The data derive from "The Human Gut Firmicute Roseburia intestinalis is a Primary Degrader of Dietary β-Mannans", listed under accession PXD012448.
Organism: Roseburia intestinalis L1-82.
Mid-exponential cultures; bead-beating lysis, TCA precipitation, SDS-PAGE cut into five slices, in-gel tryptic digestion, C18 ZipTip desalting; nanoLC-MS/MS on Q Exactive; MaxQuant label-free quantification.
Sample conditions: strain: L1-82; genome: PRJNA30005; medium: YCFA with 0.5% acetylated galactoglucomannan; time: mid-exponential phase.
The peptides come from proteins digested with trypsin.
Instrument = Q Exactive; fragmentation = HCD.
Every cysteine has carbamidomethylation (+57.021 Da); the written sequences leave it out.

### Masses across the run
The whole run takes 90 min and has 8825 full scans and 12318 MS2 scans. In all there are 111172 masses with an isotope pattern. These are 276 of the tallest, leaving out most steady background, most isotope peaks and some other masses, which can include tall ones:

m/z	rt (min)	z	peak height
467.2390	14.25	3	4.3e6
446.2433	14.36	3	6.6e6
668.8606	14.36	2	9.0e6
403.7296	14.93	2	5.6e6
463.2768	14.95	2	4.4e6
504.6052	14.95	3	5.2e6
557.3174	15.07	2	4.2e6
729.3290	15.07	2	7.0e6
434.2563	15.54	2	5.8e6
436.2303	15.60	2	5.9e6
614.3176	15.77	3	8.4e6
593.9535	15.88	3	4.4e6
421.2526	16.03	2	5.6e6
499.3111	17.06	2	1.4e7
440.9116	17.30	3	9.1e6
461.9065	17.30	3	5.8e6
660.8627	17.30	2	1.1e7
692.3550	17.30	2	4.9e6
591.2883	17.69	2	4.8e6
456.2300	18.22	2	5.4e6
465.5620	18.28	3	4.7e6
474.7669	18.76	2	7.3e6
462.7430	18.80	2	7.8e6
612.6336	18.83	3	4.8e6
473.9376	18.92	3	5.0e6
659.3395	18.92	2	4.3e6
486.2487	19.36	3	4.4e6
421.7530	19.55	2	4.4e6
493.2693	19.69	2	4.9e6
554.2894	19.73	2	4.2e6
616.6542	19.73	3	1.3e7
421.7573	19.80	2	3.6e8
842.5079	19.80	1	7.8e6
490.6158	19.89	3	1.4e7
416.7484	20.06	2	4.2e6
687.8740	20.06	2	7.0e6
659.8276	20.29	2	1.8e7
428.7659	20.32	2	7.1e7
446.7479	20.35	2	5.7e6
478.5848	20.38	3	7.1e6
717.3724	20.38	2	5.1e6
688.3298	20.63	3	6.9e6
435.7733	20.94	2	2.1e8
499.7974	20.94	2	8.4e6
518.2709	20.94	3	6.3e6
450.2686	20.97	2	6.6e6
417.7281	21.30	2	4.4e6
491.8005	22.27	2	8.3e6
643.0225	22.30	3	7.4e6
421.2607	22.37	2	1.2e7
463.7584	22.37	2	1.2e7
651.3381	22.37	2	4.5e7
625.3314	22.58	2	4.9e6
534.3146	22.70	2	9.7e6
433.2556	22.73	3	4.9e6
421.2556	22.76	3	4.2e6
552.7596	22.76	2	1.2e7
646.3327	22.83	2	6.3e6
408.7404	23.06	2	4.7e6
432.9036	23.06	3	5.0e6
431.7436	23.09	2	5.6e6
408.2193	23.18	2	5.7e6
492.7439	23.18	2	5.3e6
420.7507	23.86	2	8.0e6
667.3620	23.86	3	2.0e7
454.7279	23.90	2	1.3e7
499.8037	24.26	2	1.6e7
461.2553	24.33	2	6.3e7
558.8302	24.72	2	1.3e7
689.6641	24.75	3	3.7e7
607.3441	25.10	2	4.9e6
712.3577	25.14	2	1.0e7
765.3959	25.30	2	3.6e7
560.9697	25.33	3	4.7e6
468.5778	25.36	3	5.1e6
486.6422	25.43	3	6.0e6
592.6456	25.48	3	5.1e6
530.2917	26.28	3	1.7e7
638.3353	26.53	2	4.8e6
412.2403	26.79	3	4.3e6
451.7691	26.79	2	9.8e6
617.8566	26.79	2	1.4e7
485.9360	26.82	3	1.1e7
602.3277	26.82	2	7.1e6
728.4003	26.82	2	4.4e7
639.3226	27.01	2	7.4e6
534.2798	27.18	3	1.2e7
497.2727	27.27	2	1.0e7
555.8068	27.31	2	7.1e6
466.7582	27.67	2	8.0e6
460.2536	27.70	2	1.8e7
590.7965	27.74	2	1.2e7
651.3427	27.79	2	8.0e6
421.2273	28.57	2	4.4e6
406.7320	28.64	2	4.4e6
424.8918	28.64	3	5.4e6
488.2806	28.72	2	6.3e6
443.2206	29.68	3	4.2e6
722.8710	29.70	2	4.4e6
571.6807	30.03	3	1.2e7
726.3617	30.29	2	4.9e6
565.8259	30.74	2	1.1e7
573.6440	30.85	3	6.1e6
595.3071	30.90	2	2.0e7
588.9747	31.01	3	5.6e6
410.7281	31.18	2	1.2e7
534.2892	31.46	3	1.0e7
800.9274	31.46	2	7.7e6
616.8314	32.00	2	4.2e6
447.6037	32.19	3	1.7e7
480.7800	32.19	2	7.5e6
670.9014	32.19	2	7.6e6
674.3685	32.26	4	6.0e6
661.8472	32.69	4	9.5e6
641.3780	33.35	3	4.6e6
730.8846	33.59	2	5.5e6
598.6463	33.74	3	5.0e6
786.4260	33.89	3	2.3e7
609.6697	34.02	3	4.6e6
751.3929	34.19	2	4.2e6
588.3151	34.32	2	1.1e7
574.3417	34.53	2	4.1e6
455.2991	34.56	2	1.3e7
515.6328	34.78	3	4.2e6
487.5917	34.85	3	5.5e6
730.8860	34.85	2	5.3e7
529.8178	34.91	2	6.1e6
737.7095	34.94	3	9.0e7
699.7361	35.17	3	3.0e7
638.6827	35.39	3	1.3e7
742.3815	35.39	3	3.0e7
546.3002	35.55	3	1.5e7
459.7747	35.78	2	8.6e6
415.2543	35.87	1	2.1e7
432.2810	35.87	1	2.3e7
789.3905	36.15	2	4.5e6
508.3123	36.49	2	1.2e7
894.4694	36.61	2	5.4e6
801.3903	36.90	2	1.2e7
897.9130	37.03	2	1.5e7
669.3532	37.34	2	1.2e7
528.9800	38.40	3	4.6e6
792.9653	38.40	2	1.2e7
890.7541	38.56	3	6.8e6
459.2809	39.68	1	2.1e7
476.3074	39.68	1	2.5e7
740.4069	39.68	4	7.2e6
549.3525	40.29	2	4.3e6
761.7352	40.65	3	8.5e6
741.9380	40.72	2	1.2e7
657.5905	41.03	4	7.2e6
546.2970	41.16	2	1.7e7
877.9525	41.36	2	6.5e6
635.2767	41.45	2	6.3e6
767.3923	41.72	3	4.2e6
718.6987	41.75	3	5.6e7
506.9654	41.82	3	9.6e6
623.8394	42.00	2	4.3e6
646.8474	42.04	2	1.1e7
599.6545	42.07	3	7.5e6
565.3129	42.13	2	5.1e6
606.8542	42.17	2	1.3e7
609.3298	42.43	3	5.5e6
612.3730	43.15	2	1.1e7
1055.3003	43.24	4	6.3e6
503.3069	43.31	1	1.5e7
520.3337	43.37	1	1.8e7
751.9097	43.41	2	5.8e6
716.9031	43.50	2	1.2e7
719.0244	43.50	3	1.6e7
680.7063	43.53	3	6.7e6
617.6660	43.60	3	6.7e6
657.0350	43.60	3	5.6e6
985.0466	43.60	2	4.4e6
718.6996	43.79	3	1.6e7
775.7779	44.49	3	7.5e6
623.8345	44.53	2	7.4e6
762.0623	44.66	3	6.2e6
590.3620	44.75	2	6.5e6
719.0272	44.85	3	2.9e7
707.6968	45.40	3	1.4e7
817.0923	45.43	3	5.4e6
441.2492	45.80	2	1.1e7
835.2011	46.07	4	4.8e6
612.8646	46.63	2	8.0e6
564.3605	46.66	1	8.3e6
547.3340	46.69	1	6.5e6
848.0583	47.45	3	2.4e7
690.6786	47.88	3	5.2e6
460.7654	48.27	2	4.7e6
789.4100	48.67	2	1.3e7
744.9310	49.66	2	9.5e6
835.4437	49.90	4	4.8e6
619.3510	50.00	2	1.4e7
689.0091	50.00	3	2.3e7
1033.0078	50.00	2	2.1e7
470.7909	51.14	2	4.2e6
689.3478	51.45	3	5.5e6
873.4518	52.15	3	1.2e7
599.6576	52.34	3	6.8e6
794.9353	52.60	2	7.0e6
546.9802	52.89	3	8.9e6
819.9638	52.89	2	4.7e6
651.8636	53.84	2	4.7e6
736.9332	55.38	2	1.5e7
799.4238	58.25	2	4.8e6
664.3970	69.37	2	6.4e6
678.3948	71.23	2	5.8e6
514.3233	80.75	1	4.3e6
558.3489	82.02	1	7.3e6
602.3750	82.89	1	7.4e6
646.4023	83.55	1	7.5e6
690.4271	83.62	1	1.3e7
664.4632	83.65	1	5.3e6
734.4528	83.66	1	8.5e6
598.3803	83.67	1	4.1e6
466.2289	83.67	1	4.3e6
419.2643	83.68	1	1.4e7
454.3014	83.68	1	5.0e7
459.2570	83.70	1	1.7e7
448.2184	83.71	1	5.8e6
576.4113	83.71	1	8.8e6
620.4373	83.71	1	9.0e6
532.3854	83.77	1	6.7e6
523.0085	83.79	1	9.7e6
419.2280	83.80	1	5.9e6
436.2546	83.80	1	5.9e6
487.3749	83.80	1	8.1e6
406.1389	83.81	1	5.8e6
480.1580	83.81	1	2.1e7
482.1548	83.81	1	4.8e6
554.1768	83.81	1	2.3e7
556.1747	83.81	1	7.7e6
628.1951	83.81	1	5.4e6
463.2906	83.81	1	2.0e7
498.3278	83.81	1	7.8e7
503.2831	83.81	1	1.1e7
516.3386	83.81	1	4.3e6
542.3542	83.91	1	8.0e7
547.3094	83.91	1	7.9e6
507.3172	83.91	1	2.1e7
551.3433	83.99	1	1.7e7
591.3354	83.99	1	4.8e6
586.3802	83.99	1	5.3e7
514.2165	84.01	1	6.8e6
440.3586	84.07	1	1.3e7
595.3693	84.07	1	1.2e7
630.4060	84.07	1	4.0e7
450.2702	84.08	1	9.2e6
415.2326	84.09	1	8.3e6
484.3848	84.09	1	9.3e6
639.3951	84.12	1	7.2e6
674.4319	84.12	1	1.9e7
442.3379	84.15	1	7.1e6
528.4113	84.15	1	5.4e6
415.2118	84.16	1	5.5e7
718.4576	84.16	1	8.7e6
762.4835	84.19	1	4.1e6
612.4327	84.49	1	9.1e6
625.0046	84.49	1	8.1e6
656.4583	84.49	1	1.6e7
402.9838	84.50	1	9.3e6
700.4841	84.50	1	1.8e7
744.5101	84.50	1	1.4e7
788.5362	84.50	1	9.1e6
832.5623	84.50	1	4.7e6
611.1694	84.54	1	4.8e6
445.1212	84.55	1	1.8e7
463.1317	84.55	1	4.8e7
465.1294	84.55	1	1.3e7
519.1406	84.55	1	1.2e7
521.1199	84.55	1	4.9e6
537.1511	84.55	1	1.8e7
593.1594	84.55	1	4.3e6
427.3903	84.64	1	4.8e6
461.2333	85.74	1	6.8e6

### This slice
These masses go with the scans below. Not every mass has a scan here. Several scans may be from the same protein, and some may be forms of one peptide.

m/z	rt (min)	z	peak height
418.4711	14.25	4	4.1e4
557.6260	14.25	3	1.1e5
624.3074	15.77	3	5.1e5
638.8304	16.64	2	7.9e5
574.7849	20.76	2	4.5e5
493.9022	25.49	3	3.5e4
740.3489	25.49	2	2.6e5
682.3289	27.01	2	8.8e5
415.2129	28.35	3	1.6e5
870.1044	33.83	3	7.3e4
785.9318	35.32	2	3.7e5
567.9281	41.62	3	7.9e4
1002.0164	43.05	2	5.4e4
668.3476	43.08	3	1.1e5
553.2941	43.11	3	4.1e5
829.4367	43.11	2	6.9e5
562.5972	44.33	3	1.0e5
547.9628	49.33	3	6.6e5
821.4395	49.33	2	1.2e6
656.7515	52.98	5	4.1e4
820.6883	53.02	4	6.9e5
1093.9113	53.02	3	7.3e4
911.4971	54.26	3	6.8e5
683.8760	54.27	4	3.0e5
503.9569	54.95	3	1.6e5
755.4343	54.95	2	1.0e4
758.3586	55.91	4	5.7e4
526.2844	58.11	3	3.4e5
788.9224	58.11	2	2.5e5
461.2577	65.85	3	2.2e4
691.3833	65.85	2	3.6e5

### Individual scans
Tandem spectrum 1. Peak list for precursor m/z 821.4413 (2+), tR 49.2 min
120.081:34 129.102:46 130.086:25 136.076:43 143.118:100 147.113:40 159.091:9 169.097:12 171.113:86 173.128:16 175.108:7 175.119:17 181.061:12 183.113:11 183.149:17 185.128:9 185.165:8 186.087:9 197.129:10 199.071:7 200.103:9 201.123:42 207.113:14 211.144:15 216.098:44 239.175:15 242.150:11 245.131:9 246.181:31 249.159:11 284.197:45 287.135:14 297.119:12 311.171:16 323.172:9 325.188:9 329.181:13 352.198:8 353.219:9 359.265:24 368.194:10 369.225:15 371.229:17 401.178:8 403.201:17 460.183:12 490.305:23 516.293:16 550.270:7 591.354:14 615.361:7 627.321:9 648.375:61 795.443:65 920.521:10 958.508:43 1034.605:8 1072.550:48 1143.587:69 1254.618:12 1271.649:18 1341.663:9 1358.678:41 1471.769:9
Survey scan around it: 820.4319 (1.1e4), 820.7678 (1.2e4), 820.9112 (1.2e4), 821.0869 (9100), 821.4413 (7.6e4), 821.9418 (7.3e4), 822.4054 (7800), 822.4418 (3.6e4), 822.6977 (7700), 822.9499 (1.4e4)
Proposed sequence: GILSQANYFGTMLVK
Probability correct: 0.99
Ion assignments:
mz,ion
120.08,imm(F)
129.10,y1-H2O
130.09,y1-NH3
136.08,imm(Y)
143.12,a2
147.11,y1
171.11,b2
173.13,internal LS-CO
183.11,internal LS-H2O
186.09,internal AN
200.10,internal QA
201.12,internal LS
216.10,internal SQ
245.13,internal ML
246.18,y2
284.20,b3
287.14,internal SQA
311.17,internal LSQ-H2O
329.18,internal LSQ
353.22,b4-H2O
359.27,y3
371.23,b4
401.18,internal SQAN
403.20,internal GTML
490.31,y4
591.35,y5
627.32,y11-H2O²⁺
648.38,y6
795.44,y7
958.51,y8
1072.55,y9
1143.59,y10
1254.62,y11-NH3
1271.65,y11
1341.66,y12-NH3
1358.68,y12
1471.77,y13

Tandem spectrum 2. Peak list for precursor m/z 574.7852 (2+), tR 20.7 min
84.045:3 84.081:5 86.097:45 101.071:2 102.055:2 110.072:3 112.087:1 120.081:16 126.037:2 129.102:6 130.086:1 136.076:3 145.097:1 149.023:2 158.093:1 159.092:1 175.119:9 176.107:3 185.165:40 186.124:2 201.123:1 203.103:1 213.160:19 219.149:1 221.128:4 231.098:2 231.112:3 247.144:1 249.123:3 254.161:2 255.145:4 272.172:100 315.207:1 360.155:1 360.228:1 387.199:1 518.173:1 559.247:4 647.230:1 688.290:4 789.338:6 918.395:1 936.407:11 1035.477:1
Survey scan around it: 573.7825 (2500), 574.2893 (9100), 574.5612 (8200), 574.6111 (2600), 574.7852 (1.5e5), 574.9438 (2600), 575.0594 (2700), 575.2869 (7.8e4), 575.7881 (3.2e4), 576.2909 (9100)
Proposed sequence: IVFTEGDDPR
Probability correct: 0.99
Ion assignments:
mz,ion
84.05,imm(E-H2O)
86.10,imm(L/I)
102.06,imm(E)
112.09,imm(R-NH3)
120.08,imm(F)
158.09,y1-NH3
175.12,y1
185.17,a2
203.10,internal TE-CO
213.16,b2
219.15,internal VF-CO
221.13,internal FT-CO
231.10,internal TE
231.11,internal FT-H2O
247.14,internal VF
249.12,internal FT
254.16,y2-H2O
255.15,y2-NH3
272.17,y2
360.23,b3
387.20,y3
559.25,y5
688.29,y6
789.34,y7
918.40,y8-H2O
936.41,y8
1035.48,y9

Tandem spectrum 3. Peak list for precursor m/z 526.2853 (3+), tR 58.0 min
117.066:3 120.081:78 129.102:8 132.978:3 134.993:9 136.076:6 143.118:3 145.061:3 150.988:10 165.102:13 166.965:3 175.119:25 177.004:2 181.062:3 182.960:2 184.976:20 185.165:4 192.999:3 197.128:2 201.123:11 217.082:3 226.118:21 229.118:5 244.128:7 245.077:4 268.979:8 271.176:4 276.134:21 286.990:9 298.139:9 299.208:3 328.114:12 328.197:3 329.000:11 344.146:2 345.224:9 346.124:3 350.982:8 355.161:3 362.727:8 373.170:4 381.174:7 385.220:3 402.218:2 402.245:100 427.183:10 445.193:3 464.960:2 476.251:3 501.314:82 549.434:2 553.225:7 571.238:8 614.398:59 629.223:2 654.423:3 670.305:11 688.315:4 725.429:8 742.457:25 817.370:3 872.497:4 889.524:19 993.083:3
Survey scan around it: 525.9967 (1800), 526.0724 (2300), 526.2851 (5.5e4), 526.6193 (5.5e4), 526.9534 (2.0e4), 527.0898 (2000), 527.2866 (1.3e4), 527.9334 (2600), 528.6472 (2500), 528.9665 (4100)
Proposed sequence: GSVEDTVFQLVGGIR
Probability correct: 0.99
Ion assignments:
mz,ion
117.07,a2
120.08,imm(F)
145.06,b2
175.12,y1
201.12,internal TV
217.08,internal DT
226.12,b3-H2O
229.12,internal VE
244.13,b3
245.08,internal ED
271.18,y2-NH3
276.13,internal FQ
328.11,internal EDT-H2O
328.20,y3-NH3
344.15,internal VED
345.22,y3
346.12,internal EDT
355.16,b4-H2O
373.17,b4
385.22,y4-NH3
402.25,y4
445.19,internal VEDT
476.25,internal TVFQ
501.31,y5
571.24,b6-H2O
614.40,y6
670.31,b7-H2O
688.32,b7
725.43,y7-NH3
742.46,y7
817.37,b8-H2O
872.50,y8-NH3
889.52,y8

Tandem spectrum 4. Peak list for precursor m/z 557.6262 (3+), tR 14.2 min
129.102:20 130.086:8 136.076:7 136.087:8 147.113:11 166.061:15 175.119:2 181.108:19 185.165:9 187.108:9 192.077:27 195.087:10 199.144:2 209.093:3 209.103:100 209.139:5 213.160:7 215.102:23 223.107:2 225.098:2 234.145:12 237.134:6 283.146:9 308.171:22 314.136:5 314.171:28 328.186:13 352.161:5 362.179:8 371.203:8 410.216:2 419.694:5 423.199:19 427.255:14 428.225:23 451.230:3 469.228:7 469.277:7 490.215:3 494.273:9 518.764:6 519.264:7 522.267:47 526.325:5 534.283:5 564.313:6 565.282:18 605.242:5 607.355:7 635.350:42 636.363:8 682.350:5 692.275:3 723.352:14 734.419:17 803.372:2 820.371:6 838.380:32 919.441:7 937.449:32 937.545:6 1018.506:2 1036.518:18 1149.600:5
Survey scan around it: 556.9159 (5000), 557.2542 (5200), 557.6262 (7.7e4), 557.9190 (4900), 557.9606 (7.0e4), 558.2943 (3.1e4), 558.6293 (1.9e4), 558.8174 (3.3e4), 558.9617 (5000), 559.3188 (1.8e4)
Proposed sequence: AHVDVIVVDSAHGHSK
Probability correct: 0.99
Ion assignments:
mz,ion
129.10,y1-H2O
130.09,y1-NH3
147.11,y1
181.11,a2
185.17,internal VI-CO
187.11,internal VD-CO
195.09,internal HG
199.14,internal VV
209.10,b2
209.14,internal HV-CO
213.16,internal VI
215.10,internal VD
225.10,internal HS
234.15,y2
237.13,internal HV
283.15,y5²⁺
308.17,b3
314.17,internal VDV
328.19,internal DVI
352.16,internal HVD
362.18,y7²⁺
371.20,y3
410.22,y4-H2O
419.69,y8²⁺
423.20,b4
427.26,internal VDVI
428.23,y4
451.23,internal HVDV
469.23,y9²⁺
494.27,a5
518.76,y10²⁺
519.26,y10²⁺ 13C
522.27,b5
565.28,y5
607.36,a6
635.35,b6
682.35,y13²⁺
723.35,y7
734.42,b7
820.37,y8-H2O
838.38,y8
919.44,y9-H2O
937.45,y9
1018.51,y10-H2O
1036.52,y10
1149.60,y11

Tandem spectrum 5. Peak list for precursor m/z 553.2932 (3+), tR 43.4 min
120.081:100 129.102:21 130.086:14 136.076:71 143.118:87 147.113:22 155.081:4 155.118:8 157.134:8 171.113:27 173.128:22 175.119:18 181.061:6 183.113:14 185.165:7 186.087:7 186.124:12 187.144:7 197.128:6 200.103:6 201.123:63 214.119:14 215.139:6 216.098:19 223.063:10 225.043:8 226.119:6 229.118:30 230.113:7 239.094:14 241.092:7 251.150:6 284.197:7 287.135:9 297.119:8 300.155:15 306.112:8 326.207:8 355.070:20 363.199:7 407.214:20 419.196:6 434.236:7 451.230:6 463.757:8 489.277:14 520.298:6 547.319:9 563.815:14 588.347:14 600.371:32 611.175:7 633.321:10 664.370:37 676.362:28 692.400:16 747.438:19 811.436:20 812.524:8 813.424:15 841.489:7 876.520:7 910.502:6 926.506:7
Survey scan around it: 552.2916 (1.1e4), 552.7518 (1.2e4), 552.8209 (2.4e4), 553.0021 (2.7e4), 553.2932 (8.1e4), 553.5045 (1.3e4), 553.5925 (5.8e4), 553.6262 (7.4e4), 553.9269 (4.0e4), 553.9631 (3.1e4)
Relative to scan 1, the neutral mass is about 15.99 Da heavier. The peaks in common include scan 1's b2, b3 and y1. Shifted by that mass: that scan's y6 to 664.37, y7 to 811.44.
Proposed sequence: GILSQANYFGTM[+15.9949]LVK
Probability correct: 0.90
Ion assignments:
mz,ion
120.08,imm(F)
129.10,y1-H2O
130.09,y1-NH3
136.08,imm(Y)
143.12,a2
147.11,y1
171.11,b2
284.20,b3
287.14,internal SQA
306.11,internal GTM[+15.9949]
419.20,internal GTM[+15.9949]L
489.28,y4-NH3
600.37,y6-CH4SO
664.37,y6
747.44,y7-CH4SO
811.44,y7
910.50,y8-CH4SO

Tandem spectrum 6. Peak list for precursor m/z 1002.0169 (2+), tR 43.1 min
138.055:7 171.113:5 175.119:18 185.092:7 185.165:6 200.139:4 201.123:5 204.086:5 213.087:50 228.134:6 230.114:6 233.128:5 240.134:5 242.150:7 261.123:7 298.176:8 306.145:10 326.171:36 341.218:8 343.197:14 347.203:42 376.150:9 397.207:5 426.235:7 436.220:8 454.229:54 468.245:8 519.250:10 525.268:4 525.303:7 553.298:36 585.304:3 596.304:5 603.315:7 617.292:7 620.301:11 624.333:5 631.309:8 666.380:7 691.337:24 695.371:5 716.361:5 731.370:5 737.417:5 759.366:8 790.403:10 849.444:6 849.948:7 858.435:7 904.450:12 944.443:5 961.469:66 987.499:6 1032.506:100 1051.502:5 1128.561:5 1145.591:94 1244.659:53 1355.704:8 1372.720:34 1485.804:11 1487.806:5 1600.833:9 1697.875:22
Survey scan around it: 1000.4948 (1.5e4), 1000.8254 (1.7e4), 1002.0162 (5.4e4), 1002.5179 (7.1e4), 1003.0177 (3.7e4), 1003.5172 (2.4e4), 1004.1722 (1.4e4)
Proposed sequence: AAYPDLQVIAGNVATGDATR
Probability correct: 0.99
Ion assignments:
mz,ion
171.11,internal VA
175.12,y1
185.09,internal PD-CO
200.14,internal QV-CO
213.09,internal PD
228.13,internal QV
230.11,internal ATG
233.13,internal YP-CO
242.15,internal LQ
261.12,internal YP
306.15,b3
326.17,internal PDL
341.22,internal LQV
347.20,y3
376.15,internal YPD
454.23,internal PDLQ
519.25,y5
553.30,internal PDLQV
603.32,a6
620.30,y6
631.31,b6
666.38,internal PDLQVI
691.34,y7
731.37,a7
759.37,b7
790.40,y8
849.44,y17²⁺
849.95,y17²⁺ 13C
858.44,b8
904.45,y9
944.44,y10-NH3
961.47,y10
1032.51,y11
1128.56,y12-NH3
1145.59,y12
1244.66,y13
1372.72,y14
1485.80,y15
1600.83,y16
1697.88,y17

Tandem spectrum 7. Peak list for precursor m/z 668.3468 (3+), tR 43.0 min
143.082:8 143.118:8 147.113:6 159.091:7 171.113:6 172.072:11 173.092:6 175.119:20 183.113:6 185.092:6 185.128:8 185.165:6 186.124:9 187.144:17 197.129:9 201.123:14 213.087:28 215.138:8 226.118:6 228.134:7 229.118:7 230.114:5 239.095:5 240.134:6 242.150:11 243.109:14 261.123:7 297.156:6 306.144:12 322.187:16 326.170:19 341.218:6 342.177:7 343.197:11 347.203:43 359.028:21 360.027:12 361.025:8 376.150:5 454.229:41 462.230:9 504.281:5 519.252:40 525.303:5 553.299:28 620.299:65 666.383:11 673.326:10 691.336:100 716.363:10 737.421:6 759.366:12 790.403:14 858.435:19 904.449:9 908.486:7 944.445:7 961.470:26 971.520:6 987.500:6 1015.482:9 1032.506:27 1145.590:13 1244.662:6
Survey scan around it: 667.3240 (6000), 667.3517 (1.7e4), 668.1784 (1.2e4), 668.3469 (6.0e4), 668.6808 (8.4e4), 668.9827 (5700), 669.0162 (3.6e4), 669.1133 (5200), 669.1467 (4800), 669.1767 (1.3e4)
The same neutral mass as scan 6, at another charge and at about the same time. Shared peaks include scan 6's y6, y7, y8, y9, y10, y11, y12 and y13.
Proposed sequence: AAYPDLQVIAGNVATGDATR
Probability correct: 0.99
Ion assignments:
mz,ion
143.08,b2
143.12,internal VA-CO
171.11,internal VA
172.07,internal GN
173.09,internal AT
175.12,y1
185.09,internal PD-CO
185.13,internal IA
201.12,internal DL-CO
213.09,internal PD
228.13,internal QV
229.12,internal DL
230.11,internal ATG
242.15,internal LQ
243.11,internal AGN
261.12,internal YP
306.14,b3
326.17,internal PDL
341.22,internal LQV
342.18,internal AGNV
347.20,y3
376.15,internal YPD
454.23,internal PDLQ
462.23,y4
519.25,y5
553.30,internal PDLQV
620.30,y6
666.38,internal PDLQVI
673.33,y7-H2O
691.34,y7
759.37,b7
790.40,y8
858.44,b8
904.45,y9
944.45,y10-NH3
961.47,y10
971.52,b9
1015.48,y11-NH3
1032.51,y11
1145.59,y12
1244.66,y13

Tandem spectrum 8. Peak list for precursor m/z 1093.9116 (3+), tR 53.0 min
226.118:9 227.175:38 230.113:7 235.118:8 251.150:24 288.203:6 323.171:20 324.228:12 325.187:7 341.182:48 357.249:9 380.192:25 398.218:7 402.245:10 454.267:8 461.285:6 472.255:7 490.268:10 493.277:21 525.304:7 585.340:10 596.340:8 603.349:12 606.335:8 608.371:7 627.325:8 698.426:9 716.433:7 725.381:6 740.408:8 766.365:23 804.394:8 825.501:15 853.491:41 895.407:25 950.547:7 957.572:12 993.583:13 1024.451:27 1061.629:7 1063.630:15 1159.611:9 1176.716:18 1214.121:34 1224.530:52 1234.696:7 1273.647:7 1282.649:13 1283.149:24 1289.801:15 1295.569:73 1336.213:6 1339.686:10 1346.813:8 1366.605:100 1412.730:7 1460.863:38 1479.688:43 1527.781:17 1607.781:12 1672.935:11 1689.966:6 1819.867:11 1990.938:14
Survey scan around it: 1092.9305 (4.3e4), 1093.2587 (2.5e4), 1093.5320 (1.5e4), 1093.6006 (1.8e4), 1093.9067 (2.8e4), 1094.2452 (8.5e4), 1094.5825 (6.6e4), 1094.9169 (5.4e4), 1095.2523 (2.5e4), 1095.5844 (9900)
Proposed sequence: LLAGTFLHPILIGNPDKIAAEAEECGFNIR
Probability correct: 0.99
Ion assignments:
mz,ion
227.18,b2
230.11,internal AGT
235.12,internal HP
251.15,internal LH
288.20,y2
324.23,internal PIL
341.18,internal PDK
398.22,internal FLH
402.25,y3
454.27,internal PDKI
461.29,internal LHPI
525.30,internal PDKIA
585.34,b6-H2O
596.34,internal PDKIAA
603.35,b6
606.34,y5
698.43,b7-H2O
716.43,b7
766.37,y6
804.39,y14²⁺
825.50,a8
853.49,b8
895.41,y7
950.55,b9
957.57,b18²⁺
1024.45,y8
1063.63,b10
1176.72,b11
1214.12,y22²⁺
1224.53,y10
1273.65,y23-H2O²⁺
1282.65,y23²⁺
1283.15,y23²⁺ 13C
1289.80,b12
1295.57,y11
1346.81,b13
1366.61,y12
1412.73,y25²⁺
1460.86,b14
1479.69,y13
1607.78,y14
1672.94,b16
1819.87,y16
1990.94,y18

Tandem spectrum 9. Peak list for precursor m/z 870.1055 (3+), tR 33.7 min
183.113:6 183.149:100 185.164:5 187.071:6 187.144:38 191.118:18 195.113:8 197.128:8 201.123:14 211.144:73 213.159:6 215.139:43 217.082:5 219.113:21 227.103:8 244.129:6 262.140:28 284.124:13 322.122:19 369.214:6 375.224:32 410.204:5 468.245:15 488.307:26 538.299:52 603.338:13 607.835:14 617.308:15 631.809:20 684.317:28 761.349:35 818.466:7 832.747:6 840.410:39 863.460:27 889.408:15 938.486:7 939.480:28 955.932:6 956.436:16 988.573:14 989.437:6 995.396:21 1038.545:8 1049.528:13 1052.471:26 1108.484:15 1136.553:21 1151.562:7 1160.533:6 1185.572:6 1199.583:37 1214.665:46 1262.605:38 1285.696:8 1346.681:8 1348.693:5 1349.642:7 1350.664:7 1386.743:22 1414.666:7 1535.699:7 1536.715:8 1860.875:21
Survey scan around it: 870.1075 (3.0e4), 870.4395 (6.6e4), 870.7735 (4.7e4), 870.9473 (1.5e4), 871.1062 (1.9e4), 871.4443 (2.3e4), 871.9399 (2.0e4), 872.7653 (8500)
Proposed sequence: ISESM[+15.9949]TSENLITAPEGITLEEAKK isolated at M+1
Probability correct: 0.85
Ion assignments:
mz,ion
183.11,b2-H2O
201.12,b2
607.84,y11²⁺
818.47,y7
988.57,y9
995.40,b9
1108.48,b10
1214.67,y11
1285.70,y12
1386.74,y13

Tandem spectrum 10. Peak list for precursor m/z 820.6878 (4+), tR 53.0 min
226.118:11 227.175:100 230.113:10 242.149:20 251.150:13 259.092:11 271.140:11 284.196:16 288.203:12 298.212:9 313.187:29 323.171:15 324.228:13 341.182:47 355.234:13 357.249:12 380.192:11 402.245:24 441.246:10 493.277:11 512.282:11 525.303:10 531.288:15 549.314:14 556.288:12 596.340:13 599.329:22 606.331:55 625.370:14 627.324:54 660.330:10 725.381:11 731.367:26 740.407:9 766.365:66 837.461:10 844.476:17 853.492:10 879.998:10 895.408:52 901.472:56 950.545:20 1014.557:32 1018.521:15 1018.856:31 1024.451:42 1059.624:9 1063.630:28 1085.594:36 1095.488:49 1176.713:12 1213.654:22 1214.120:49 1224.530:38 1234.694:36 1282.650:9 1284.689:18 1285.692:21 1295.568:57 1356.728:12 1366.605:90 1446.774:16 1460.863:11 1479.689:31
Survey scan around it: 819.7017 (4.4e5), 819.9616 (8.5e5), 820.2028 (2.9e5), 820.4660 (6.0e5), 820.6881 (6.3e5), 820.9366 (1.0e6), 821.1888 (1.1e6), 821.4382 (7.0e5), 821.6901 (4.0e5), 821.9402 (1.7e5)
The same neutral mass as scan 8, at another charge and at about the same time. The peaks in common include that scan's y7, y8, y10, y11, y12, y13, y22²⁺ and y23²⁺.
Proposed sequence: LLAGTFLHPILIGNPDKIAAEAEECGFNIR
Probability correct: 0.99
Ion assignments:
mz,ion
227.18,b2
230.11,internal AGT
242.15,internal LAG
251.15,internal LH
259.09,internal EE
288.20,y2
298.21,b3
324.23,internal PIL
341.18,internal PDK
355.23,b4
402.25,y3
525.30,internal PDKIA
549.31,y4
596.34,internal PDKIAA
606.33,y5
766.37,y6
853.49,b8
895.41,y7
950.55,b9
1018.52,y28³⁺
1018.86,y28³⁺ 13C
1024.45,y8
1063.63,b10
1095.49,y9
1176.71,b11
1214.12,y22²⁺
1224.53,y10
1282.65,y23²⁺
1295.57,y11
1366.61,y12
1460.86,b14
1479.69,y13
Another precursor seems to contribute: IGIAAQALGIAEGALDR (2+, m/z 819.97): b3 284.20, y5 531.29, b7 625.37, y6 660.33, y7 731.37, y9 901.47, y10 1014.56, y11 1085.59, y12 1213.65, y13 1284.69

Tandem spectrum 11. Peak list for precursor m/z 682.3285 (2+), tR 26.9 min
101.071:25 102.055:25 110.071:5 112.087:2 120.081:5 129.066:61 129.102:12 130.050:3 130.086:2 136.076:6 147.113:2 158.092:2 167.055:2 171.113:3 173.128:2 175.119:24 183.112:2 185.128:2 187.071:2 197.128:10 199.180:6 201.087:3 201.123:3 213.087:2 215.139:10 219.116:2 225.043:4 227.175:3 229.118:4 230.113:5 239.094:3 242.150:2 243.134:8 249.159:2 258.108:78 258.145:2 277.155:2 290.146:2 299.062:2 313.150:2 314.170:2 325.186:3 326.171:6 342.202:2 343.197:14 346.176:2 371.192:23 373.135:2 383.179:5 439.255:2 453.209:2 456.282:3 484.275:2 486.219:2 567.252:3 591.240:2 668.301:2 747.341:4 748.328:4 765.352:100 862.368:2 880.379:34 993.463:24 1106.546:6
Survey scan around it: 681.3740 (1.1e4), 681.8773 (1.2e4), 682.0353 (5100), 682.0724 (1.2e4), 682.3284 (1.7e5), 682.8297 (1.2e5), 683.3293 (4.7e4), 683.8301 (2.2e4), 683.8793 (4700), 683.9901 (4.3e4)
Proposed sequence: GAEIIDPTNYDR
Probability correct: 0.99
Ion assignments:
mz,ion
101.07,a2
102.06,imm(E)
112.09,imm(R-NH3)
129.07,b2
136.08,imm(Y)
158.09,y1-NH3
175.12,y1
199.18,internal II-CO
201.09,internal AE
201.12,internal ID-CO
213.09,internal DP
215.14,internal EI-CO
227.18,internal II
229.12,internal ID
230.11,a3
243.13,internal EI
258.11,b3
290.15,y2
313.15,internal PTN
314.17,internal AEI
326.17,internal IDP
342.20,internal IID
343.20,a4
371.19,b4
383.18,y6²⁺
439.26,internal IIDP
453.21,y3
456.28,a5
484.28,b5
567.25,y4
591.24,internal PTNYD
668.30,y5
747.34,y6-H2O
748.33,y6-NH3
765.35,y6
862.37,y7-H2O
880.38,y7
993.46,y8
1106.55,y9

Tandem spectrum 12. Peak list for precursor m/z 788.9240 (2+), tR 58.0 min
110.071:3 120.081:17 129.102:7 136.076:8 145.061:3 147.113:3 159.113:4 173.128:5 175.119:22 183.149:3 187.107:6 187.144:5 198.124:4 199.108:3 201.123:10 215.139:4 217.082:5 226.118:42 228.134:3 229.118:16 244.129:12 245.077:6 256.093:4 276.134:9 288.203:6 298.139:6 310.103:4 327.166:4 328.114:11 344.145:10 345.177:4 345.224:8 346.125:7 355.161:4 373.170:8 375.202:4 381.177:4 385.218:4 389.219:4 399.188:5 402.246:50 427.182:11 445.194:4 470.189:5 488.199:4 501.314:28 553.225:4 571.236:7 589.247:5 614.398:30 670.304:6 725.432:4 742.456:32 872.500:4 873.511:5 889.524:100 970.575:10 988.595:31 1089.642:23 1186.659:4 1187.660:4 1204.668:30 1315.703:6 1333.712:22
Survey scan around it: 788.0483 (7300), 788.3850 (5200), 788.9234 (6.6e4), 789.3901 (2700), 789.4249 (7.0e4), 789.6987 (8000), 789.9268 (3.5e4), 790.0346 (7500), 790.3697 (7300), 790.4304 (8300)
Same neutral mass as scan 3, in a different charge state and at about the same time. Shared peaks include that scan's b4, y1, y3, y4, y5, y6, y7 and y8.
Proposed sequence: GSVEDTVFQLVGGIR
Probability correct: 0.99
Ion assignments:
mz,ion
120.08,imm(F)
145.06,b2
159.11,internal SV-CO
173.13,internal TV-CO
175.12,y1
187.11,internal SV
201.12,internal TV
217.08,internal DT
226.12,b3-H2O
228.13,internal GGI
229.12,internal VE
244.13,b3
245.08,internal ED
276.13,internal FQ
288.20,y2
328.11,internal EDT-H2O
344.15,internal VED
345.18,a4
345.22,y3
346.13,internal EDT
355.16,b4-H2O
373.17,b4
375.20,internal VFQ
385.22,y4-NH3
389.22,internal FQL
402.25,y4
445.19,internal VEDT
470.19,b5-H2O
488.20,b5
501.31,y5
571.24,b6-H2O
589.25,b6
614.40,y6
670.30,b7-H2O
725.43,y7-NH3
742.46,y7
872.50,y8-NH3
889.52,y8
988.60,y9
1089.64,y10
1186.66,y11-H2O
1187.66,y11-H2O 13C
1204.67,y11
1315.70,y12-H2O
1333.71,y12

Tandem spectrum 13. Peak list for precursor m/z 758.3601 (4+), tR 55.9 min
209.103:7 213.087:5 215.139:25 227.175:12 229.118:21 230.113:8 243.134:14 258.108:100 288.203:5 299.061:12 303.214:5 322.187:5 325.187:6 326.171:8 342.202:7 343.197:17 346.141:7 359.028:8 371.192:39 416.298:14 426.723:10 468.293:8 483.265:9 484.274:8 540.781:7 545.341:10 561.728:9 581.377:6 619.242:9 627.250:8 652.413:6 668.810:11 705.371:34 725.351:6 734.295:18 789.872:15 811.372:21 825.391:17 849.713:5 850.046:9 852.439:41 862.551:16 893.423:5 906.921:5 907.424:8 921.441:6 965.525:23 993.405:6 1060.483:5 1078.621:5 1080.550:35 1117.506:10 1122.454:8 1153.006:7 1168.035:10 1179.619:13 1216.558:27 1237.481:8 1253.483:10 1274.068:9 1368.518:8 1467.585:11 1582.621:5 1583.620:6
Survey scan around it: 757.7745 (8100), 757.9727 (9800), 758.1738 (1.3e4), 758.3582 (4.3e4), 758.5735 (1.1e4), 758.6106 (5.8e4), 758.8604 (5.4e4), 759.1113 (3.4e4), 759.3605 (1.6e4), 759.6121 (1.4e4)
Against scan 11, the neutral mass is about 1666.77 Da heavier. The peaks in common include scan 11's b3, b4 and b5. Moved by the same mass, divided by the ion's charge: scan 11's y6²⁺ to 1216.56 (y19²⁺ here).
Proposed sequence: GAEIIDPTNYDRMDEMVDLFCELRK
Probability correct: 0.99
Ion assignments:
mz,ion
213.09,internal DP
215.14,internal EI-CO
227.18,internal II
229.12,internal ID
230.11,a3
243.13,internal EI
258.11,b3
303.21,y2
326.17,internal IDP
342.20,internal IID
343.20,a4
346.14,internal MVD
371.19,b4
416.30,y3
426.72,y6²⁺
483.27,y7²⁺
484.27,b5
540.78,y8²⁺
545.34,y4
705.37,y5
811.37,y19³⁺
849.71,y20³⁺
850.05,y20³⁺ 13C
852.44,y6
921.44,y14²⁺
965.53,y7
1060.48,y16²⁺
1080.55,y8
1117.51,y17²⁺
1168.04,y18²⁺
1179.62,y9
1216.56,y19²⁺
1274.07,y20²⁺
Another precursor seems to contribute: LVAHTGMDAMTHAIEAYVSTANCDFTDPLALHAIK (5+, m/z 757.77): y4 468.29, y5 581.38, y6 652.41, b8 825.39, y8 862.55, y10 1078.62

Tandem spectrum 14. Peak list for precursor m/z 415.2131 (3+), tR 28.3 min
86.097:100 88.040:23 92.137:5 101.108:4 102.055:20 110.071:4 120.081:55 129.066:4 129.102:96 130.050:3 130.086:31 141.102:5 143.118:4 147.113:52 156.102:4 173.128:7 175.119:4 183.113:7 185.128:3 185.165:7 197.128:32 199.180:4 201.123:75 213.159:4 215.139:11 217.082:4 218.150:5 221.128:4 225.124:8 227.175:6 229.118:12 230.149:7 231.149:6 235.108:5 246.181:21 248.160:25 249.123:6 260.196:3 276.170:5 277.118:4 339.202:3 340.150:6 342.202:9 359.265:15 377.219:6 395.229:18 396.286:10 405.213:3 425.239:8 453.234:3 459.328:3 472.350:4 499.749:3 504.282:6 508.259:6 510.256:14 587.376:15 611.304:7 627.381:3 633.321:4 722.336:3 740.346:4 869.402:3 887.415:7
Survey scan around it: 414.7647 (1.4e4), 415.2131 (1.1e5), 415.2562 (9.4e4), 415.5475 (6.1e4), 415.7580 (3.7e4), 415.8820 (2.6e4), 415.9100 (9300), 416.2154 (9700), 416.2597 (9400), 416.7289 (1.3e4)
Proposed sequence: DLKFETDFTK
Probability correct: 0.99
Ion assignments:
mz,ion
86.10,imm(L/I)
88.04,a1
101.11,imm(K)
102.06,imm(E)
120.08,imm(F)
129.10,y1-H2O
130.09,y1-NH3
147.11,y1
201.12,a2
217.08,internal TD
221.13,internal FT-CO
229.12,b2
230.15,y2-H2O
248.16,y2
249.12,internal FT
276.17,internal KF
277.12,internal FE
339.20,b3-H2O
377.22,y3-H2O
395.23,y3
405.21,internal KFE
499.75,y8-NH3²⁺
504.28,b4
508.26,y8²⁺
510.26,y4
611.30,y5
633.32,b5
722.34,y6-H2O
740.35,y6
869.40,y7-H2O
887.42,y7

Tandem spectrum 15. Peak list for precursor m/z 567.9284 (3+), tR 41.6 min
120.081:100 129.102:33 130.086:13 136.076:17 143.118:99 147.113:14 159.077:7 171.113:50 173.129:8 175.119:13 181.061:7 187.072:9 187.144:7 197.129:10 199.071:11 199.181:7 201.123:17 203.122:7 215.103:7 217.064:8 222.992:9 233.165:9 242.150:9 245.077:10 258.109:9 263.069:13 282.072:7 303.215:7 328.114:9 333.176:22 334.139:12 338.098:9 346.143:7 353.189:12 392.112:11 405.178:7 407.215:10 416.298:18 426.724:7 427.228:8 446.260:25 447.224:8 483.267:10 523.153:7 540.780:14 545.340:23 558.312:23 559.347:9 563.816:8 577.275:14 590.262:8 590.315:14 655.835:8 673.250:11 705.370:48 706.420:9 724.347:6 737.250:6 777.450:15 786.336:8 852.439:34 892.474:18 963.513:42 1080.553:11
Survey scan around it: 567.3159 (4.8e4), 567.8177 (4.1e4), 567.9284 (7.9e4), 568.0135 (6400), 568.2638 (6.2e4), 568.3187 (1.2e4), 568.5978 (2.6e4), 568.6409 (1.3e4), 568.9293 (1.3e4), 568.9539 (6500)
Against scan 13, this peptide measures about 1328.65 Da lighter. Recurring here: that scan's y3, y4, y5, y6, y6²⁺, y7²⁺, y8 and y8²⁺.
Proposed sequence: M[+15.9949]DEMVDLFCELRK
Probability correct: 0.99
Ion assignments:
mz,ion
120.08,imm(F)
129.10,y1-H2O
130.09,y1-NH3
147.11,y1
199.07,b2-CH4SO
263.07,b2
303.22,y2
328.11,b3-CH4SO
346.14,internal MVD
353.19,y5²⁺
392.11,b3
416.30,y3
426.72,y6²⁺
483.27,y7²⁺
523.15,b4
540.78,y8²⁺
545.34,y4
590.32,y9²⁺
655.84,y10²⁺
673.25,b6-CH4SO
705.37,y5
737.25,b6
786.34,b7-CH4SO
852.44,y6
1080.55,y8
Another precursor seems to contribute: GLADAFIIGEK (2+, m/z 567.32): b2 171.11, b3 242.15, y3 333.18, y4 446.26, y5 559.35, y7 777.45, y8 892.47, y9 963.51

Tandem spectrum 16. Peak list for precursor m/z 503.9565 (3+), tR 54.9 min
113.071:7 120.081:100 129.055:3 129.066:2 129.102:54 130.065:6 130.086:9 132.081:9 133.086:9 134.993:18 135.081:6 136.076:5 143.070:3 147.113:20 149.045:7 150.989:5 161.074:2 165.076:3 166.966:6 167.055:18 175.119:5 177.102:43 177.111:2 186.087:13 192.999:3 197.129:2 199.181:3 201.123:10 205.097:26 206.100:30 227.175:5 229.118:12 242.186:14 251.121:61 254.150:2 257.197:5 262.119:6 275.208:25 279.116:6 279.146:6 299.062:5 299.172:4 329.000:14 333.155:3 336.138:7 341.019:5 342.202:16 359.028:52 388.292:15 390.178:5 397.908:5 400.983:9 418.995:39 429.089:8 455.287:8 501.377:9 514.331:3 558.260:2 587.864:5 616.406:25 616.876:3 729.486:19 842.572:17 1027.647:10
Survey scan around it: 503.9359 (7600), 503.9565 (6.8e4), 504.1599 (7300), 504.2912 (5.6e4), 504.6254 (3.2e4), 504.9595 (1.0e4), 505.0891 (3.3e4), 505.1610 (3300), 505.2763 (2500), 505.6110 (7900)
Proposed sequence: MFGFGQLIDILKK
Probability correct: 0.99
Ion assignments:
mz,ion
120.08,imm(F)
129.10,y1-H2O
130.09,y1-NH3
147.11,y1
251.12,a2
257.20,y2-H2O
262.12,internal GFG
275.21,y2
279.12,b2
299.17,internal GQL
333.16,internal FGQ
336.14,b3
342.20,internal LID
388.29,y3
390.18,internal GFGQ
455.29,internal LIDI
501.38,y4
514.33,y9²⁺
587.86,y10²⁺
616.41,y5
729.49,y6
842.57,y7
1027.65,y9

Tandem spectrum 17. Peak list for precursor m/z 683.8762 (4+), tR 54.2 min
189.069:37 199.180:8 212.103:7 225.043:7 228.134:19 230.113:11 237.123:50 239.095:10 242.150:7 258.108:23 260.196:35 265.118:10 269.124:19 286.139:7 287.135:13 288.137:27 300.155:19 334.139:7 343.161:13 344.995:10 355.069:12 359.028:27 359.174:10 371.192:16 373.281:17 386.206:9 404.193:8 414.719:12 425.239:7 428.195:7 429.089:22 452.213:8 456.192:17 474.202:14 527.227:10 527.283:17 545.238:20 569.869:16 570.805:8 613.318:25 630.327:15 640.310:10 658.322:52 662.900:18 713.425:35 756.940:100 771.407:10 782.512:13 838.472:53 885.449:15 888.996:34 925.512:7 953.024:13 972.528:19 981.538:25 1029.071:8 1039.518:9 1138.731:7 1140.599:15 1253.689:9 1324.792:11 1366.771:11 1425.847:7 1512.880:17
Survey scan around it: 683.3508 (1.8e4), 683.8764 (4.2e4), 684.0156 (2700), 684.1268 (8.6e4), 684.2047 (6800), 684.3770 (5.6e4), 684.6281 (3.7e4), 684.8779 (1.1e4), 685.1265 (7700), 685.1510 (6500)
Proposed sequence: MGVADALLGGATYSTADTVRPALQLIK
Probability correct: 0.99
Ion assignments:
mz,ion
189.07,b2
212.10,internal GAT-H2O
228.13,internal GVA
230.11,internal GAT
237.12,internal TY-CO
242.15,internal LQ
258.11,internal ADA
260.20,y2
265.12,internal TY
286.14,internal VAD
287.14,internal GGAT
288.14,b3
300.16,internal DAL
343.16,internal GVAD
359.17,b4
371.19,internal ADAL
373.28,y3
456.19,b5-H2O
474.20,b5
527.23,b6-H2O
545.24,b6
569.87,y10²⁺
630.33,a7
640.31,b7-H2O
658.32,b7
662.90,y12²⁺
713.43,y13²⁺
756.94,y14²⁺
771.41,b8
782.51,y7
838.47,y15²⁺
885.45,b10
889.00,y16²⁺
953.02,y18²⁺
972.53,y19-H2O²⁺
981.54,y19²⁺
1029.07,y20-H2O²⁺
1039.52,b12-H2O
1138.73,y10
1324.79,y12
1425.85,y13
1512.88,y14

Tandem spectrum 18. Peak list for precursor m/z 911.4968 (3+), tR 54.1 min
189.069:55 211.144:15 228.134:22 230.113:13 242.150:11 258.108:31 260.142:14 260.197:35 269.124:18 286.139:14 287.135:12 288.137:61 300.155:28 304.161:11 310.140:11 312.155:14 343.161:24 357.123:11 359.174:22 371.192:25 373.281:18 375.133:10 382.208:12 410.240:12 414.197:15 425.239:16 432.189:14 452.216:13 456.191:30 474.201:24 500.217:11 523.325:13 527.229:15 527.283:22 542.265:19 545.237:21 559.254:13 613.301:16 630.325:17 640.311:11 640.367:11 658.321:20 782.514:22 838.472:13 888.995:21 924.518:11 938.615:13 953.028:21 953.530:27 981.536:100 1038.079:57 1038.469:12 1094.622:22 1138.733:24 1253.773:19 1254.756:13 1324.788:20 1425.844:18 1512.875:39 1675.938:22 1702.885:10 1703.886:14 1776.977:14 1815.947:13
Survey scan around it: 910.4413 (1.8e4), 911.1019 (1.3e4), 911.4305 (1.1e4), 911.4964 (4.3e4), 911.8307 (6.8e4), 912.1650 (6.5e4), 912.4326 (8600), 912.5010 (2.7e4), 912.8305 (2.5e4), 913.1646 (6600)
Same neutral mass as scan 17, in a different charge state and at about the same time. The peaks in common include scan 17's y10, y12, y13, y14, y15²⁺, y16²⁺, y18²⁺ and y19²⁺.
Proposed sequence: MGVADALLGGATYSTADTVRPALQLIK
Probability correct: 0.99
Ion assignments:
mz,ion
189.07,b2
228.13,internal GVA
230.11,internal GAT
242.15,internal LQ
258.11,internal ADA
260.14,a3
260.20,y2
286.14,internal VAD
287.14,internal GGAT
288.14,b3
300.16,internal DAL
343.16,internal GVAD
359.17,b4
371.19,internal ADAL
373.28,y3
410.24,internal PALQ
456.19,b5-H2O
474.20,b5
523.33,internal PALQL
527.23,b6-H2O
545.24,b6
630.33,a7
640.31,b7-H2O
658.32,b7
782.51,y7
838.47,y15²⁺
889.00,y16²⁺
924.52,y17²⁺
938.62,y8
953.03,y18²⁺
953.53,y18²⁺ 13C
981.54,y19²⁺
1038.08,y20²⁺
1094.62,y21²⁺
1138.73,y10
1324.79,y12
1425.84,y13
1512.88,y14
1675.94,y15
1776.98,y16

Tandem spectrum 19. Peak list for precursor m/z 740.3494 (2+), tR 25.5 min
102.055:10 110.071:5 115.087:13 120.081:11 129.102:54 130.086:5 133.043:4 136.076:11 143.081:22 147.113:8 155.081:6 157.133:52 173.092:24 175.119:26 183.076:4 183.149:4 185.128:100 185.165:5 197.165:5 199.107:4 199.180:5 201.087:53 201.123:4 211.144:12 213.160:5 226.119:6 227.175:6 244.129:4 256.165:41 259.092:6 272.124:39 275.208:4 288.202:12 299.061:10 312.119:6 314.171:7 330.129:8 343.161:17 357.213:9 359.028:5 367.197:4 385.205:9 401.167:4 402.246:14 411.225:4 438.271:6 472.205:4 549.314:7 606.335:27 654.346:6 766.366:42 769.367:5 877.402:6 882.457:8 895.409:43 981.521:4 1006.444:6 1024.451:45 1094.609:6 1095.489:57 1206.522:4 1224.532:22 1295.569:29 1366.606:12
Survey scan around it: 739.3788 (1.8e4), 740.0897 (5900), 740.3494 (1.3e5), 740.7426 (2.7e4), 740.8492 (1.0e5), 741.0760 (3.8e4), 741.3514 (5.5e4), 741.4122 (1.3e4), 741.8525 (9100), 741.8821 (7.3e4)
Against scan 8, the neutral mass is about 1800.03 Da lighter. The peaks in common include that scan's y3, y5, y6, y7, y8, y10, y11 and y12.
Proposed sequence: IAAEAEECGFNIR
Probability correct: 0.99
Ion assignments:
mz,ion
102.06,imm(E)
115.09,internal AA-CO
120.08,imm(F)
133.04,imm(C(cam))
143.08,internal AA
157.13,a2
173.09,internal AE-CO
175.12,y1
183.08,internal AE-H2O
185.13,b2
201.09,internal AE
256.17,b3
259.09,internal EE
272.12,internal AAE
288.20,y2
312.12,internal EAE-H2O
330.13,internal EAE
343.16,internal AAEA
357.21,a4
367.20,b4-H2O
385.21,b4
401.17,internal AEAE
402.25,y3
549.31,y4
606.34,y5
766.37,y6
877.40,y7-H2O
895.41,y7
1006.44,y8-H2O
1024.45,y8
1095.49,y9
1206.52,y10-H2O
1224.53,y10
1295.57,y11
1366.61,y12

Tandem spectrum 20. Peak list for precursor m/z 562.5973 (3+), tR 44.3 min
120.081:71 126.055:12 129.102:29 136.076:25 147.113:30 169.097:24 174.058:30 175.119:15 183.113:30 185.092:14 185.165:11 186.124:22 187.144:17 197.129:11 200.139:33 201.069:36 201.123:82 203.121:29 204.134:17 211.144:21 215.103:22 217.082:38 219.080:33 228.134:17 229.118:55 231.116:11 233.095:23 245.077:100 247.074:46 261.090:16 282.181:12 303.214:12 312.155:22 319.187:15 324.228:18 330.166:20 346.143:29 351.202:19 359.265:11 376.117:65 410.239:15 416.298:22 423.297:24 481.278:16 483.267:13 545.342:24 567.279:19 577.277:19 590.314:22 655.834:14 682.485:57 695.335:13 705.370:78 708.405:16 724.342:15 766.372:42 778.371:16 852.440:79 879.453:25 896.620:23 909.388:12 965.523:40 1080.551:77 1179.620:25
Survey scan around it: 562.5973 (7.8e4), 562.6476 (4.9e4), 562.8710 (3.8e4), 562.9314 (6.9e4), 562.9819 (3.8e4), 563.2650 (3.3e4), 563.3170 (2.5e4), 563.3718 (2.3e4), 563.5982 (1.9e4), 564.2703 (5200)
Compared with scan 15, this peptide measures about 15.99 Da lighter. Recurring here: scan 15's y3, y4, y5, y6, y7²⁺, y8, y9²⁺ and y10²⁺. Shifted by that mass: that scan's b2 to 247.07, b3 to 376.12.
Proposed sequence: MDEMVDLFCELRK
Probability correct: 0.99
Ion assignments:
mz,ion
120.08,imm(F)
129.10,y1-H2O
147.11,y1
200.14,y3-NH3²⁺
219.08,a2
247.07,b2
303.21,y2
346.14,internal MVD
376.12,b3
416.30,y3
483.27,y7²⁺
545.34,y4
590.31,y9²⁺
655.83,y10²⁺
705.37,y5
852.44,y6
965.52,y7
1080.55,y8
1179.62,y9
Another precursor seems to contribute: QVPAIQAVIAQSEFGK (3+, m/z 562.65): y2 204.13, b2 228.13, y3 351.20, y5 567.28, y6 695.34, b7 708.41, y7 766.37, y8 879.45

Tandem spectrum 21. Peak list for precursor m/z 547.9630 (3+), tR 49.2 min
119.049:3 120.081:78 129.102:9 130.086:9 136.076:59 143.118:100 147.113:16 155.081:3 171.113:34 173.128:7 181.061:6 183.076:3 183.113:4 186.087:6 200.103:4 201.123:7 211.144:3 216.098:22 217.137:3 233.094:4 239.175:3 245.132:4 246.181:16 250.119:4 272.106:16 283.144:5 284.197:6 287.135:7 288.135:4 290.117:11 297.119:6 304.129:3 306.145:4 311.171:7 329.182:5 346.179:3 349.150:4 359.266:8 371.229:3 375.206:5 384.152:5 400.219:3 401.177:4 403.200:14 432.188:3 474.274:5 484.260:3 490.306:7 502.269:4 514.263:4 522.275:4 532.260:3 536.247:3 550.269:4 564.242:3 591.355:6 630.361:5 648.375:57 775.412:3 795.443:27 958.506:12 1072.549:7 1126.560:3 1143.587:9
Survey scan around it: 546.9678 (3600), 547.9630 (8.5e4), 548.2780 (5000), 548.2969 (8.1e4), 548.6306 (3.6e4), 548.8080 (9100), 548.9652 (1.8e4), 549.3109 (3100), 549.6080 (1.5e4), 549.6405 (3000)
Same neutral mass as scan 1, at another charge and at about the same time. Shared peaks include scan 1's y3, y4, y5, y6, y7, y8, y9 and y10.
Proposed sequence: GILSQANYFGTMLVK
Probability correct: 0.99
Ion assignments:
mz,ion
120.08,imm(F)
129.10,y1-H2O
130.09,y1-NH3
136.08,imm(Y)
143.12,a2
147.11,y1
171.11,b2
173.13,internal LS-CO
183.11,internal LS-H2O
186.09,internal AN
200.10,internal QA
201.12,internal LS
216.10,internal SQ
217.14,internal ML-CO
233.09,internal TM
245.13,internal ML
246.18,y2
272.11,internal GTM-H2O
284.20,b3
287.14,internal SQA
288.14,internal FGT-H2O
290.12,internal GTM
306.15,internal FGT
311.17,internal LSQ-H2O
329.18,internal LSQ
346.18,internal TML
349.15,internal ANY
359.27,y3
371.23,b4
400.22,internal LSQA
401.18,internal SQAN
403.20,internal GTML
490.31,y4
591.36,y5
630.36,y6-H2O
648.38,y6
795.44,y7
958.51,y8
1072.55,y9
1126.56,y10-NH3
1143.59,y10

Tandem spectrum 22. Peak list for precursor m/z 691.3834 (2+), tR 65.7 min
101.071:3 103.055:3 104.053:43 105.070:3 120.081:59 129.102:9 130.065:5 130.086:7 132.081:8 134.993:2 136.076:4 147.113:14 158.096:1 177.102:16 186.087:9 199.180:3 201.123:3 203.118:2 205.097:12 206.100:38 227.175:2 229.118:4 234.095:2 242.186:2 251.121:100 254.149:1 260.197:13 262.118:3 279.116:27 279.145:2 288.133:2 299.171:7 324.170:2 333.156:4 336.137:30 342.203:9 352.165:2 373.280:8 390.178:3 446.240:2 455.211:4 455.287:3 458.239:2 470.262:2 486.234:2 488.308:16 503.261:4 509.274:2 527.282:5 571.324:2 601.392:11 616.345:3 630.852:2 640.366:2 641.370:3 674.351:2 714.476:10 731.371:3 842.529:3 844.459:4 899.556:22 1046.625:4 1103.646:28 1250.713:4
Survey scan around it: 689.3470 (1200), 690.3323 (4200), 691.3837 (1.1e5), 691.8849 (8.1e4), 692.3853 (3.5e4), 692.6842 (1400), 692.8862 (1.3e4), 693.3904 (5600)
Compared with scan 16, this peptide measures about 128.10 Da lighter. Recurring here: scan 16's b2, b3 and y1. Shifted by that mass: that scan's y3 to 260.20 (y2 here), y4 to 373.28 (y3 here), y5 to 488.31 (y4 here), y6 to 601.39 (y5 here), y7 to 714.48 (y6 here).
Proposed sequence: MFGFGQLIDILK
Probability correct: 0.99
Ion assignments:
mz,ion
101.07,imm(Q)
104.05,imm(M)
120.08,imm(F)
129.10,y1-H2O
130.09,y1-NH3
147.11,y1
177.10,internal FG-CO
186.09,internal GQ
199.18,internal LI-CO
201.12,internal ID-CO
205.10,internal FG
227.18,internal LI
229.12,internal ID
242.19,y2-H2O
251.12,a2
260.20,y2
262.12,internal GFG
279.12,b2
299.17,internal GQL
333.16,internal FGQ
336.14,b3
342.20,internal LID
352.17,internal FGF
373.28,y3
390.18,internal GFGQ
446.24,internal FGQL
455.29,internal LIDI
470.26,internal QLID
488.31,y4
601.39,y5
714.48,y6
842.53,y7
899.56,y8
1046.63,y9
1103.65,y10
1250.71,y11

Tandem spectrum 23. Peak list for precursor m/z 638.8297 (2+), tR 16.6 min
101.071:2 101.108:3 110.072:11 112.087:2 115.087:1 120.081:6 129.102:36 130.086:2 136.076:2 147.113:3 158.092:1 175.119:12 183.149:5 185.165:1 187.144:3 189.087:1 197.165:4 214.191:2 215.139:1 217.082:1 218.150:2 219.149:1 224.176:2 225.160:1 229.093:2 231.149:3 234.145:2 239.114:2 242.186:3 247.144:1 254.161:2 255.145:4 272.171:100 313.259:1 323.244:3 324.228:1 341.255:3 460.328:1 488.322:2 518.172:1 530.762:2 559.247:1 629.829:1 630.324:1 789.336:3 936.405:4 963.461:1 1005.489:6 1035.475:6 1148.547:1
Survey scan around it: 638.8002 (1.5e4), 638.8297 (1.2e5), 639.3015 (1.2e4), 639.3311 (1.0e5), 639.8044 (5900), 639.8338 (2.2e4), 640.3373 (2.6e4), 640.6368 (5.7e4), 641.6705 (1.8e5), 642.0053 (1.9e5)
Compared with scan 2, the neutral mass is about 128.09 Da heavier. Shared peaks include that scan's y1, y2, y5, y7, y8 and y9. Moved by the same mass: scan 2's b2 to 341.26 (b3 here), b3 to 488.32 (b4 here).
Proposed sequence: KIVFTEGDDPR
Probability correct: 0.99
Ion assignments:
mz,ion
101.11,a1
112.09,imm(R-NH3)
120.08,imm(F)
158.09,y1-NH3
175.12,y1
214.19,a2
219.15,internal VF-CO
224.18,b2-H2O
225.16,b2-NH3
242.19,b2
247.14,internal VF
254.16,y2-H2O
255.15,y2-NH3
272.17,y2
313.26,a3
323.24,b3-H2O
324.23,b3-NH3
341.26,b3
460.33,a4
488.32,b4
559.25,y5
629.83,parent-H2O²⁺
630.32,parent-H2O²⁺ 13C
789.34,y7
936.41,y8
1005.49,b9
1035.48,y9
1148.55,y10

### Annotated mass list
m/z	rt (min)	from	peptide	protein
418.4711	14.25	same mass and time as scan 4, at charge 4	AHVDVIVVDSAHGHSK	guaB
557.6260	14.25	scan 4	AHVDVIVVDSAHGHSK	guaB
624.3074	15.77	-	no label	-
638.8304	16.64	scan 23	KIVFTEGDDPR	pta
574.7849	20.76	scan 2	IVFTEGDDPR	pta
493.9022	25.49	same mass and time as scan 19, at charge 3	IAAEAEECGFNIR	pta
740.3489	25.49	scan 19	IAAEAEECGFNIR	pta
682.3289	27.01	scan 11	GAEIIDPTNYDR	pta
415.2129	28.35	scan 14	DLKFETDFTK	guaB
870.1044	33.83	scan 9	ISESM[+15.9949]TSENLITAPEGITLEEAKK isolated at M+1	guaB
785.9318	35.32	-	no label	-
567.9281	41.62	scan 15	M[+15.9949]DEMVDLFCELRK	pta
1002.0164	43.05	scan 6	AAYPDLQVIAGNVATGDATR	guaB
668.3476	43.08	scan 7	AAYPDLQVIAGNVATGDATR	guaB
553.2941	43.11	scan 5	GILSQANYFGTM[+15.9949]LVK	pta
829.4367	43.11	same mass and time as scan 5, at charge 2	GILSQANYFGTM[+15.9949]LVK	pta
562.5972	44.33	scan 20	MDEMVDLFCELRK	pta
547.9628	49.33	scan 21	GILSQANYFGTMLVK	pta
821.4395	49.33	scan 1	GILSQANYFGTMLVK	pta
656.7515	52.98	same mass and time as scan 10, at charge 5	LLAGTFLHPILIGNPDKIAAEAEECGFNIR	pta
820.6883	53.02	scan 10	LLAGTFLHPILIGNPDKIAAEAEECGFNIR	pta
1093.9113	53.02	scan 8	LLAGTFLHPILIGNPDKIAAEAEECGFNIR	pta
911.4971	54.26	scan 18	MGVADALLGGATYSTADTVRPALQLIK	pta
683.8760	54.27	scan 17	MGVADALLGGATYSTADTVRPALQLIK	pta
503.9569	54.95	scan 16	MFGFGQLIDILKK	pta
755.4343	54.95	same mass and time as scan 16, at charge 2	MFGFGQLIDILKK	pta
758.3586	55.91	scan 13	GAEIIDPTNYDRMDEMVDLFCELRK	pta
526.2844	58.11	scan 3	GSVEDTVFQLVGGIR	guaB
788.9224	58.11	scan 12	GSVEDTVFQLVGGIR	guaB
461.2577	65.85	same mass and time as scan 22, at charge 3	MFGFGQLIDILK	pta
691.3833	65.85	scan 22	MFGFGQLIDILK	pta

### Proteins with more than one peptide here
- Scans 1, 2, 5, 8, 10, 11, 13, 15, 16, 17, 18, 19, 20, 21, 22 and 23: 11 peptides of Phosphate acetyltransferase (pta, C7GFE6). These scans cover residues 20-32, 36-46, 54-108 and 119-160 of its 346 residues.
- Scans 3, 4, 6, 7, 9, 12 and 14: 5 peptides of Inosine-5'-monophosphate dehydrogenase (guaB, C7GAD8). These scans cover residues 137-146, 148-171, 238-253, 264-283 and 421-435 of its 484 residues.